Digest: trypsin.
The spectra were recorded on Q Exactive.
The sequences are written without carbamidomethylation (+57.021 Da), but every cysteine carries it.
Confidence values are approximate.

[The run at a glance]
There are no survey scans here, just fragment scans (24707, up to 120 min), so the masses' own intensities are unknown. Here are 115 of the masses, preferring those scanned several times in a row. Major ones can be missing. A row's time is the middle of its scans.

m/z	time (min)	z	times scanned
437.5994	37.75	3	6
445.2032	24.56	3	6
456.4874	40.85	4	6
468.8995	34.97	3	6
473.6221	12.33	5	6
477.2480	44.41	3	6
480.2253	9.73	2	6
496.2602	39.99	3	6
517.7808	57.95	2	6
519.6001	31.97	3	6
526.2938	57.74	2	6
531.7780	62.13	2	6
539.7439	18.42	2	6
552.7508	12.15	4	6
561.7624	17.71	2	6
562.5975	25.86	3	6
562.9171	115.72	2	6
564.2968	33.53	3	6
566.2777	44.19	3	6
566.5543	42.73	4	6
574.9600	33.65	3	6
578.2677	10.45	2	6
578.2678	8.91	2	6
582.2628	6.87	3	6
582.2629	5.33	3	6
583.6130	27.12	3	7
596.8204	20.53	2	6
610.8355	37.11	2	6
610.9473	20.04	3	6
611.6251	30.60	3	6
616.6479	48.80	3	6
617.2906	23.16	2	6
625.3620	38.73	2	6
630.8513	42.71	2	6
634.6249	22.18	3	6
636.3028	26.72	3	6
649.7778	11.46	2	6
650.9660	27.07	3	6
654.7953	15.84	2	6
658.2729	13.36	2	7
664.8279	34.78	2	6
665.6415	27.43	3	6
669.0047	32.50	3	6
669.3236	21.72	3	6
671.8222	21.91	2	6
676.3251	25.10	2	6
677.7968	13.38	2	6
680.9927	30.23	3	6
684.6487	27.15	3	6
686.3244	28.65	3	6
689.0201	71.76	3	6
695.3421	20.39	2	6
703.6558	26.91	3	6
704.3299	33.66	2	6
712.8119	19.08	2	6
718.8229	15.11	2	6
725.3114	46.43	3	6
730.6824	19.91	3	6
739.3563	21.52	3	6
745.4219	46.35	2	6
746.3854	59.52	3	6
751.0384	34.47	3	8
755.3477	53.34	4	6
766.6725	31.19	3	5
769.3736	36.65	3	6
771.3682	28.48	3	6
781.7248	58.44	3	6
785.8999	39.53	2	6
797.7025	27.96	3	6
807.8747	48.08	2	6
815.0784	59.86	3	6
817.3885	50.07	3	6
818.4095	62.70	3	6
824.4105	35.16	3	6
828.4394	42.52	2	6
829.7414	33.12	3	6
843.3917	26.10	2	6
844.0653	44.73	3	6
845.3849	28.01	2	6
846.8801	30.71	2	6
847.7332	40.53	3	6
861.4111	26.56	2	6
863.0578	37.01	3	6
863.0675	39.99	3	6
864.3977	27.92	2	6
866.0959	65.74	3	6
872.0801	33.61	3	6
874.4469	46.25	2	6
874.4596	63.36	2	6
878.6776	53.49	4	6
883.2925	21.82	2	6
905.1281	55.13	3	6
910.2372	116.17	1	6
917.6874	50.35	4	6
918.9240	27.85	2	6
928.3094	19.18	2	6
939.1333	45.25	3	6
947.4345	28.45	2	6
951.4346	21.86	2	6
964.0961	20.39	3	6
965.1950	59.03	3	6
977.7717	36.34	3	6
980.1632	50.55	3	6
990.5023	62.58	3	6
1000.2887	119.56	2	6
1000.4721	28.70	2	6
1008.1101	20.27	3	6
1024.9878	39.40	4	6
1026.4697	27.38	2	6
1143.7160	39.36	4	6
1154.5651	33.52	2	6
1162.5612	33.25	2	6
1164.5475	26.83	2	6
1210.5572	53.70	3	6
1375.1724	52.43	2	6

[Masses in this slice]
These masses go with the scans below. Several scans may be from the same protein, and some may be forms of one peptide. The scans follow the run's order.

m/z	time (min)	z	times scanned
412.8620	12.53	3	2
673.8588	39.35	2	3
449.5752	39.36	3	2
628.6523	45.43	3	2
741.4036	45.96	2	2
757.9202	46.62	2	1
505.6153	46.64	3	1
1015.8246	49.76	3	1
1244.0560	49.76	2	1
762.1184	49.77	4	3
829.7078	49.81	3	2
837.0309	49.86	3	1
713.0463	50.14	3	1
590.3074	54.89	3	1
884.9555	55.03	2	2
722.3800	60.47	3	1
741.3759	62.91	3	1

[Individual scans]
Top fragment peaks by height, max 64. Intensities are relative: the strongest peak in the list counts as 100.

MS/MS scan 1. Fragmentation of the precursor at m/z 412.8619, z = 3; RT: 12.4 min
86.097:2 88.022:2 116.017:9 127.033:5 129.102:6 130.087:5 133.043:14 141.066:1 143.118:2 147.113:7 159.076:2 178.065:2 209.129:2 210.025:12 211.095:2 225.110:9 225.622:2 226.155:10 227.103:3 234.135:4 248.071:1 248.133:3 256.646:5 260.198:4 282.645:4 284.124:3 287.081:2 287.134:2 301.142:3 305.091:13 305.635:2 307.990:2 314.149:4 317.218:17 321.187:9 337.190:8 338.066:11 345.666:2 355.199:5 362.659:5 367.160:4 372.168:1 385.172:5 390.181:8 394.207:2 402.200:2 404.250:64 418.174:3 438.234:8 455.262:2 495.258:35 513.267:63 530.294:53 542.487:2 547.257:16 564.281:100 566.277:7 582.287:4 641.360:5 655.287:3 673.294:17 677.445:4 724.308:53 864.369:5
Annotation: 147.11: y1, 260.20: y2, 317.22: y3, 404.25: y4, 564.28: y5, 282.65: y5++, 724.31: y6, 362.66: y6++, 226.16: b2, 355.20: b3, 513.27: b5, 673.29: b6, 129.10: y1-H2O, 130.09: y1-NH3, 547.26: y5-NH3, 864.37: y8-H2O, 209.13: b2-NH3, 337.19: b3-H2O, 394.21: b4-H2O, 495.26: b5-H2O, 248.13: b5-H2O++, 655.29: b6-H2O, 141.07: int GT-H2O, 159.08: int GT, 227.10: int PE, 248.07: int CS, 284.12: int PEG, 287.08: int CSG-H2O, 305.09: int CSG, 385.17: int PEGT, 418.17: int CSGL, 86.10: immonium L/I, 133.04: immonium C(cam)
Peptide: KPEGTCCSGLK
Estimated confidence: very strong

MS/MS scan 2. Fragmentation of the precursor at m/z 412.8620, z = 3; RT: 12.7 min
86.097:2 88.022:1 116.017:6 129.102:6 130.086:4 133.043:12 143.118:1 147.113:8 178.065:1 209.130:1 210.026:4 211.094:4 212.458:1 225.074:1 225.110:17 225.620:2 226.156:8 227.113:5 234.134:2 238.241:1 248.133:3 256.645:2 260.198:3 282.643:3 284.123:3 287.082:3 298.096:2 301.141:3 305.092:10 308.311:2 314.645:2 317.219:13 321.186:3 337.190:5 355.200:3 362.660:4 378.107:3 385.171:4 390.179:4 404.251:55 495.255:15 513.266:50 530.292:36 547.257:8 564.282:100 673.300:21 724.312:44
Same precursor as scan 1 and at about the same time. The peaks in common include that scan's y1, y2, y3, y4, y5, y5++, y6 and y6++.
Annotation: 147.11: y1, 260.20: y2, 317.22: y3, 404.25: y4, 564.28: y5, 282.64: y5++, 724.31: y6, 362.66: y6++, 226.16: b2, 355.20: b3, 513.27: b5, 673.30: b6, 129.10: y1-H2O, 130.09: y1-NH3, 547.26: y5-NH3, 209.13: b2-NH3, 337.19: b3-H2O, 495.26: b5-H2O, 248.13: b5-H2O++, 284.12: int PEG, 287.08: int CSG-H2O, 305.09: int CSG, 385.17: int PEGT, 86.10: immonium L/I, 133.04: immonium C(cam)
Peptide: KPEGTCCSGLK
Estimated confidence: very strong

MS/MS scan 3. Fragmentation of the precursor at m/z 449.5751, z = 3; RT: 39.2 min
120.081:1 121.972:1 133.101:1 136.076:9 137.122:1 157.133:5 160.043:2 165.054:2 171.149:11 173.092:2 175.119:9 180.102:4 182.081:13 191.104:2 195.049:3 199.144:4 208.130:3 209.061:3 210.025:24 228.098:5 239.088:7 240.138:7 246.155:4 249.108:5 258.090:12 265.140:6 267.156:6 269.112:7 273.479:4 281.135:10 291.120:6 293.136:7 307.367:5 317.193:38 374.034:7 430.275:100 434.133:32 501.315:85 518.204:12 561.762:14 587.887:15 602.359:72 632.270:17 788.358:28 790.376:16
Annotation: 175.12: y1, 246.16: y2, 317.19: y3, 430.28: y4, 501.32: y5, 602.36: y6, 199.14: b2, 632.27: b6, 171.15: a2, 173.09: int TA, 434.13: int SCAD
Peptide: VVSCADITAIAAR
Estimated confidence: very strong

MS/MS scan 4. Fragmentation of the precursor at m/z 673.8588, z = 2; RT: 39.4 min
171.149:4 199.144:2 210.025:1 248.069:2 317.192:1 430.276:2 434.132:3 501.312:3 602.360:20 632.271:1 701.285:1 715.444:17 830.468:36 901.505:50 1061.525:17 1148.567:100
Same neutral mass as scan 3, in a different charge state and at about the same time. Shared peaks include that scan's b2, b6, y3, y4, y5 and y6.
Annotation: 317.19: y3, 430.28: y4, 501.31: y5, 602.36: y6, 715.44: y7, 830.47: y8, 901.51: y9, 1148.57: y11, 199.14: b2, 632.27: b6, 171.15: a2, 248.07: int SC, 434.13: int SCAD
Peptide: VVSCADITAIAAR
Estimated confidence: very strong

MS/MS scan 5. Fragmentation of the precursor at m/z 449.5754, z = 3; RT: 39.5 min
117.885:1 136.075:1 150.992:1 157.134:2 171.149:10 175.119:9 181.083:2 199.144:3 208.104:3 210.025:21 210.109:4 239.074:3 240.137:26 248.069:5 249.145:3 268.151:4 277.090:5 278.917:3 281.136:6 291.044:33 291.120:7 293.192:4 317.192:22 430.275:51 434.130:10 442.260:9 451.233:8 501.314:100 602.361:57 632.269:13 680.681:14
Same precursor as scan 3 and at about the same time. Shared peaks include scan 3's b2, b6, y1, y3, y4, y5 and y6.
Annotation: 175.12: y1, 317.19: y3, 430.28: y4, 501.31: y5, 602.36: y6, 199.14: b2, 632.27: b6, 171.15: a2, 248.07: int SC, 434.13: int SCAD
Peptide: VVSCADITAIAAR
Estimated confidence: very strong

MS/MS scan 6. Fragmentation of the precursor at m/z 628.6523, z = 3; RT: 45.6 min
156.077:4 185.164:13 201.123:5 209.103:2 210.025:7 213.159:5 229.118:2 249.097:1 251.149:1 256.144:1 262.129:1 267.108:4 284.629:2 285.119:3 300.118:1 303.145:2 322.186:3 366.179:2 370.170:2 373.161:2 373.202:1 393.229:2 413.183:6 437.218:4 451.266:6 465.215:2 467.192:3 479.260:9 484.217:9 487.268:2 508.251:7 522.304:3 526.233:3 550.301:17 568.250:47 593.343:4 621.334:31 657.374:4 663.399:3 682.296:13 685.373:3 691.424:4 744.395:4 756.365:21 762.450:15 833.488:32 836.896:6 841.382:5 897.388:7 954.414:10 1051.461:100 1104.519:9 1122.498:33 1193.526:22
Annotation: 156.08: y1, 285.12: y2, 568.25: y4, 284.63: y4++, 682.30: y5, 897.39: y7, 954.41: y8, 1051.46: y9, 526.23: y9++, 1122.50: y10, 1193.53: y11, 213.16: b2, 762.45: b7, 833.49: b8, 267.11: y2-H2O, 185.16: a2, 201.12: int ID-CO, 209.10: int HA, 229.12: int ID, 251.15: int LH, 322.19: int LHA, 366.18: int DLH, 370.17: int PGSQ, 413.18: int PWE, 437.22: int DLHA, 479.26: int IDLH, 484.22: int PGSQN
Peptide: VIIDLHAAPGSQNPWEH
Estimated confidence: very strong

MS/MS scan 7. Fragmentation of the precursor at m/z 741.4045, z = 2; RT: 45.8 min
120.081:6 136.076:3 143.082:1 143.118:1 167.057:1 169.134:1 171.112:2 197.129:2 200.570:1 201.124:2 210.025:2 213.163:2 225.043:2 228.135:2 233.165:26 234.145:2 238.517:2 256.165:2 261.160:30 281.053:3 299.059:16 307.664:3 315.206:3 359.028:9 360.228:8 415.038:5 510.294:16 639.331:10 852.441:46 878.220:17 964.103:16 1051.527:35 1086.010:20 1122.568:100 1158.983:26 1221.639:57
Annotation: 234.15: y2, 510.29: y4, 639.33: y5, 852.44: y7, 1051.53: y9, 1122.57: y10, 1221.64: y11, 261.16: b2, 360.23: b3, 233.17: a2, 143.08: int AA, 143.12: int VA-CO, 171.11: int VA, 201.12: int LS, 120.08: immonium F, 136.08: immonium Y
Peptide: FLVAAQNVEYLSK
Estimated confidence: very strong

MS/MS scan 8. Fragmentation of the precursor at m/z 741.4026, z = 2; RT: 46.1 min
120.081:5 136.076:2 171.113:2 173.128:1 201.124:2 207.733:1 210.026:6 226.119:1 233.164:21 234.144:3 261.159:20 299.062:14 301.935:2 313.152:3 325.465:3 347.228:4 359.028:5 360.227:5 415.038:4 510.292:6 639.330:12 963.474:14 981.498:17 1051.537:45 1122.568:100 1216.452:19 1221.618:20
Same precursor as scan 7 and at about the same time. Recurring here: that scan's b2, b3, y2, y4, y5, y9 and y10.
Annotation: 234.14: y2, 347.23: y3, 510.29: y4, 639.33: y5, 1051.54: y9, 1122.57: y10, 261.16: b2, 360.23: b3, 963.47: y8-NH3, 233.16: a2, 171.11: int VA, 173.13: int LS-CO, 201.12: int LS, 120.08: immonium F, 136.08: immonium Y
Peptide: FLVAAQNVEYLSK
Estimated confidence: very strong

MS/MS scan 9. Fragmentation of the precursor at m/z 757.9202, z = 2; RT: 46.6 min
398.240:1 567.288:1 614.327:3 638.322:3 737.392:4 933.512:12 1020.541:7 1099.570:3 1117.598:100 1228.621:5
Annotation: 567.29: y5, 638.32: y6, 737.39: y7, 933.51: y9, 1020.54: y10, 1117.60: y11, 398.24: b4, 1228.62: y12-NH3, 614.33: y12-H2O++
Peptide: LGVQPSPVVAAFSSR
Estimated confidence: strong

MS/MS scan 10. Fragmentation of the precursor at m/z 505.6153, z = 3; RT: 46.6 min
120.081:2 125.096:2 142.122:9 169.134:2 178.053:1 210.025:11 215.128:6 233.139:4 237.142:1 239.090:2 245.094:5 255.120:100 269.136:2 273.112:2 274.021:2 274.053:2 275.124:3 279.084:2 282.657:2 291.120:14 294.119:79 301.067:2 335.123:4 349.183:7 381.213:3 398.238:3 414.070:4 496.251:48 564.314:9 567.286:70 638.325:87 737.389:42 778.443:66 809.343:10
Same neutral mass as scan 9, in a different charge state and at about the same time. Recurring here: scan 9's b4, y5, y6 and y7.
Annotation: 349.18: y3, 496.25: y4, 567.29: y5, 638.33: y6, 737.39: y7, 398.24: b4, 778.44: b8, 381.21: b4-NH3, 564.31: b6-H2O, 120.08: immonium F
Peptide: LGVQPSPVVAAFSSR
Estimated confidence: strong

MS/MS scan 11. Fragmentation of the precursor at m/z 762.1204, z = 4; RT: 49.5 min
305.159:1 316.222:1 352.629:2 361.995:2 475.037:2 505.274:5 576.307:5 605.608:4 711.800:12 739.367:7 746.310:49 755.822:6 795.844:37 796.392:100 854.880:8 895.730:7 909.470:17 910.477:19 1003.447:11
Annotation: 505.27: y5, 576.31: y6, 739.37: y7, 796.39: y8, 909.47: y9, 711.80: b15++, 746.31: b16-H2O++, 795.84: b17-H2O++, 1003.45: b22-H2O++, 910.48: y9 M+1
Peptide: DDEGHGTHTATTAAGSVVTGASLLGYATGTAR
Estimated confidence: weak

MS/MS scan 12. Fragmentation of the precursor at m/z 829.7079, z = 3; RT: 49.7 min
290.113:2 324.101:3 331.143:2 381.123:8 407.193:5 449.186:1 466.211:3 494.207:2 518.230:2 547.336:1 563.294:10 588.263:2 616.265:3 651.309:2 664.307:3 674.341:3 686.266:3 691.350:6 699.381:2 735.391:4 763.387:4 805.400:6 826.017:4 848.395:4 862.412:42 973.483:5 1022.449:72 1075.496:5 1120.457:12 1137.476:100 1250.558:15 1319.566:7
Annotation: 407.19: y4, 563.29: y5, 691.35: y6, 805.40: y7, 862.41: y8, 1022.45: y9, 1137.48: y10, 1250.56: y11, 324.10: b2, 381.12: b3, 494.21: b4, 664.31: b6, 763.39: b7, 1120.46: y10-NH3, 466.21: a4, 735.39: a7, 331.14: int CGI
Peptide: YCGILGVSTGDNLDCGNQRPFGS
Estimated confidence: very strong

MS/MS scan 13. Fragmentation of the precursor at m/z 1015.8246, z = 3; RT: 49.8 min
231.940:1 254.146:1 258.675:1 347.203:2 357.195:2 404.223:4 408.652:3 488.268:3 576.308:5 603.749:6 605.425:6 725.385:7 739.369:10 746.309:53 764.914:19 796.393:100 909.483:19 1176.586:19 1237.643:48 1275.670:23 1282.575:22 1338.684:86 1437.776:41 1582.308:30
Annotation: 347.20: y3, 404.22: y4, 576.31: y6, 739.37: y7, 796.39: y8, 909.48: y9, 1237.64: y13, 1338.68: y14, 1437.78: y15, 746.31: b16-H2O++
Peptide: DDEGHGTHTATTAAGSVVTGASLLGYATGTAR
Estimated confidence: strong

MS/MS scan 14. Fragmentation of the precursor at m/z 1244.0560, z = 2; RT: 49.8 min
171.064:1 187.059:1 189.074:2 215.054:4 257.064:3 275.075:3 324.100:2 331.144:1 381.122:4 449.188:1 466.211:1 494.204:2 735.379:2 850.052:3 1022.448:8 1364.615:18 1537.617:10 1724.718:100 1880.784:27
The same neutral mass as scan 12, at another charge and at about the same time. Recurring here: scan 12's b2, b3, b4 and y9.
Annotation: 1022.45: y9, 1364.62: y12, 1724.72: y16, 1880.78: y18, 324.10: b2, 381.12: b3, 494.20: b4, 466.21: a4, 331.14: int CGI
Peptide: YCGILGVSTGDNLDCGNQRPFGS
Estimated confidence: strong

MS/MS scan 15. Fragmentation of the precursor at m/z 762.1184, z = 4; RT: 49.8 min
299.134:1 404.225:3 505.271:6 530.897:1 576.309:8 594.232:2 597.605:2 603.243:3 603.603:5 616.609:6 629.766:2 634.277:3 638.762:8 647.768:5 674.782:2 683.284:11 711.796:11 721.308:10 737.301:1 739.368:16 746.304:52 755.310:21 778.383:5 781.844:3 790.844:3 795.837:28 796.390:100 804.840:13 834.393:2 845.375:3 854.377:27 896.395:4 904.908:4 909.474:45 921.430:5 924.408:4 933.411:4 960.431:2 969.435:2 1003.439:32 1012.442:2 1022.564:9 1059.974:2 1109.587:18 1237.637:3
Same neutral mass as scan 13, in a different charge state and at about the same time. Recurring here: scan 13's y4, y6, y7, y8, y9 and y13.
Annotation: 404.23: y4, 505.27: y5, 576.31: y6, 739.37: y7, 796.39: y8, 909.47: y9, 1022.56: y10, 1109.59: y11, 1237.64: y13, 647.77: b13++, 683.28: b14++, 711.80: b15++, 755.31: b16++, 804.84: b17++, 854.38: b18++, 904.91: b19++, 603.60: b19+++, 933.41: b20++, 1012.44: b22++, 778.38: y8-H2O, 603.24: b12-H2O++, 638.76: b13-H2O++, 746.30: b16-H2O++, 795.84: b17-H2O++, 845.38: b18-H2O++, 924.41: b20-H2O++, 1003.44: b22-H2O++, 1059.97: b23-H2O++
Peptide: DDEGHGTHTATTAAGSVVTGASLLGYATGTAR
Estimated confidence: very strong

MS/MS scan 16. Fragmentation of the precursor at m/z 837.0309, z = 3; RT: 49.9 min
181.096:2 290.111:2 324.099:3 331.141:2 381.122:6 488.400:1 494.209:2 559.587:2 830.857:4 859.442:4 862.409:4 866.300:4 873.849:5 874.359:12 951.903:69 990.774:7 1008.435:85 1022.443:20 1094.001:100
Annotation: 862.41: y8, 1022.44: y9, 873.85: y16++, 951.90: y18++, 1008.44: y19++, 324.10: b2, 381.12: b3, 494.21: b4, 331.14: int CGI
Peptide: YCGILGVSTGDNLDCGNQRPFGS with a sodium ion in place of a proton (+21.982 Da) (unlocalised)
Estimated confidence: weak

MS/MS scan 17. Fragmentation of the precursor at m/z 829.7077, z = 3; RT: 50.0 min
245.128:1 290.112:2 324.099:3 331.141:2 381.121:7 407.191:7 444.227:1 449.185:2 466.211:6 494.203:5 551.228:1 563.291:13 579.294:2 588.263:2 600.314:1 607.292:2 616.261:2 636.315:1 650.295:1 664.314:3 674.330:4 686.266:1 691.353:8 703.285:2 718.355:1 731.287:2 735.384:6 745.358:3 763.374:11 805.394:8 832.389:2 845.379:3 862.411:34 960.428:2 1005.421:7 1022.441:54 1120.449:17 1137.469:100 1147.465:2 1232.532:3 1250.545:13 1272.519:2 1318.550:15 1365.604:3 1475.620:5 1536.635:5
Same precursor as scan 12 and at about the same time. Shared peaks include that scan's y4, y5, y6, y7, y8, y9, y10 and y11.
Annotation: 407.19: y4, 563.29: y5, 691.35: y6, 805.39: y7, 862.41: y8, 1022.44: y9, 1137.47: y10, 1250.55: y11, 1536.64: y14, 324.10: b2, 381.12: b3, 494.20: b4, 607.29: b5, 664.31: b6, 763.37: b7, 674.33: y6-NH3, 845.38: y8-NH3, 1005.42: y9-NH3, 1120.45: y10-NH3, 1232.53: y11-H2O, 745.36: b7-H2O, 832.39: b8-H2O, 466.21: a4, 579.29: a5, 636.32: a6, 735.38: a7, 245.13: int PF, 331.14: int CGI, 444.23: int CGIL
Peptide: YCGILGVSTGDNLDCGNQRPFGS
Estimated confidence: very strong

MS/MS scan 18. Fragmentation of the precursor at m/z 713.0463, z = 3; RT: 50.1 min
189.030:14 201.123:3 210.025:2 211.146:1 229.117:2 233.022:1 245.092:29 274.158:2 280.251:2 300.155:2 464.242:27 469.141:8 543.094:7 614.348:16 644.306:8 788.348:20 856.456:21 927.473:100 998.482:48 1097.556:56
Annotation: 614.35: y6, 927.47: y9, 464.24: y9++, 788.35: b7, 998.48: b9, 1097.56: b10
Peptide: ITDSHSFPLVIPSEPELAGK
Estimated confidence: strong

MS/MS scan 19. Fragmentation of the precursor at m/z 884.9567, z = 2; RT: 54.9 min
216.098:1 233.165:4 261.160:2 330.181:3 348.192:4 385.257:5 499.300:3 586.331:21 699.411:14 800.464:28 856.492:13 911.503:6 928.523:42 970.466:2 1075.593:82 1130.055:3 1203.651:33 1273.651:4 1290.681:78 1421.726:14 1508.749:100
Annotation: 385.26: y3, 499.30: y4, 586.33: y5, 699.41: y6, 800.46: y7, 928.52: y8, 1075.59: y9, 1203.65: y10, 1290.68: y11, 1421.73: y12, 1508.75: y13, 261.16: b2, 348.19: b3, 911.50: y8-NH3, 1273.65: y11-NH3, 330.18: b3-H2O, 233.17: a2, 216.10: int SQ
Peptide: FISMSQFQTISNPLR
Estimated confidence: very strong

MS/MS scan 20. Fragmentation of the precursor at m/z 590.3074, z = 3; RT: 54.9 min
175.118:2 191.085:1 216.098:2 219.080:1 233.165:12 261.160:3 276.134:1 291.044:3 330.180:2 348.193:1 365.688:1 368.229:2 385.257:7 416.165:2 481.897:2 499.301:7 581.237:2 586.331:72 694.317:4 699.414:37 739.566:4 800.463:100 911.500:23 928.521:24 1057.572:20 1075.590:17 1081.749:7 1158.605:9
The same neutral mass as scan 19, at another charge and at about the same time. Shared peaks include that scan's b3, y3, y4, y5, y6, y7, y8 and y9.
Annotation: 175.12: y1, 385.26: y3, 499.30: y4, 586.33: y5, 699.41: y6, 800.46: y7, 928.52: y8, 1075.59: y9, 261.16: b2, 348.19: b3, 694.32: b6, 368.23: y3-NH3, 911.50: y8-NH3, 1057.57: y9-H2O, 330.18: b3-H2O, 233.17: a2, 191.09: int SM-CO, 216.10: int SQ, 219.08: int SM, 276.13: int QF
Peptide: FISMSQFQTISNPLR
Estimated confidence: very strong

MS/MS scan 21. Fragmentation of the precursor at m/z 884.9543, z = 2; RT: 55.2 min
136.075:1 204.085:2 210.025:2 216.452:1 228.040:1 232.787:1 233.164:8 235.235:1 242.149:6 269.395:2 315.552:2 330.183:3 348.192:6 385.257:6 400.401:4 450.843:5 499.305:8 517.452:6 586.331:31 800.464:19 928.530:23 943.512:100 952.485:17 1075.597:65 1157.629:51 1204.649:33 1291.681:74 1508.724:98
Same precursor as scan 19 and at about the same time. Recurring here: that scan's b3, y3, y4, y5, y7, y8 and y9.
Annotation: 385.26: y3, 499.31: y4, 586.33: y5, 800.46: y7, 928.53: y8, 1075.60: y9, 348.19: b3, 330.18: b3-H2O, 233.16: a2
Peptide: FISMSQFQTISNPLR
Estimated confidence: very strong

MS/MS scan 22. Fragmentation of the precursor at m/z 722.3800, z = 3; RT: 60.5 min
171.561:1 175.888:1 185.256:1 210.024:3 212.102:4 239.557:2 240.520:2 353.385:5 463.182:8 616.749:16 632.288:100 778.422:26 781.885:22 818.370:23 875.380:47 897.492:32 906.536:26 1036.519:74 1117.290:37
Annotation: 632.29: y6, 818.37: y7, 875.38: y8, 906.54: b10
Peptide: AAGVGNLPILVGEVGWPTDGDK
Estimated confidence: weak

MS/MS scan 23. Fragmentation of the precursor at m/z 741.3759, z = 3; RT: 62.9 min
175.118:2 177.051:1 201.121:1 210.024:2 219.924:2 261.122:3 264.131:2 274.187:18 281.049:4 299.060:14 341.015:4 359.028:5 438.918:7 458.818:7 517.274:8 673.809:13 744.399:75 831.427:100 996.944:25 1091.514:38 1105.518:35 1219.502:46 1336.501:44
Annotation: 175.12: y1, 274.19: y2, 517.27: y4, 744.40: y7, 831.43: y8, 1091.51: y10, 201.12: b2, 261.12: int PY
Peptide: ISPYSAAIALGSEMSGGIQDVR
Estimated confidence: strong

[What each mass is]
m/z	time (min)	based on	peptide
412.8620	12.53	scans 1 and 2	KPEGTCCSGLK
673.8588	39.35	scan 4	VVSCADITAIAAR
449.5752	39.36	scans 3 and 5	VVSCADITAIAAR
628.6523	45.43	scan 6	VIIDLHAAPGSQNPWEH
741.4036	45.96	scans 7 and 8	FLVAAQNVEYLSK
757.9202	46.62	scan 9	LGVQPSPVVAAFSSR
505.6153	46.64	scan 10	LGVQPSPVVAAFSSR
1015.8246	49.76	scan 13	DDEGHGTHTATTAAGSVVTGASLLGYATGTAR
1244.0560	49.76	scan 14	YCGILGVSTGDNLDCGNQRPFGS
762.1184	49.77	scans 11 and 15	DDEGHGTHTATTAAGSVVTGASLLGYATGTAR
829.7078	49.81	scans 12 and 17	YCGILGVSTGDNLDCGNQRPFGS
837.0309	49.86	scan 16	YCGILGVSTGDNLDCGNQRPFGS + a sodium ion in place of a proton (+21.982 Da) (site open) (only a guess)
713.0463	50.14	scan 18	ITDSHSFPLVIPSEPELAGK
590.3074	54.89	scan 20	FISMSQFQTISNPLR
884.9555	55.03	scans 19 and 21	FISMSQFQTISNPLR
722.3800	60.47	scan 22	AAGVGNLPILVGEVGWPTDGDK (uncertain)
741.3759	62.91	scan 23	ISPYSAAIALGSEMSGGIQDVR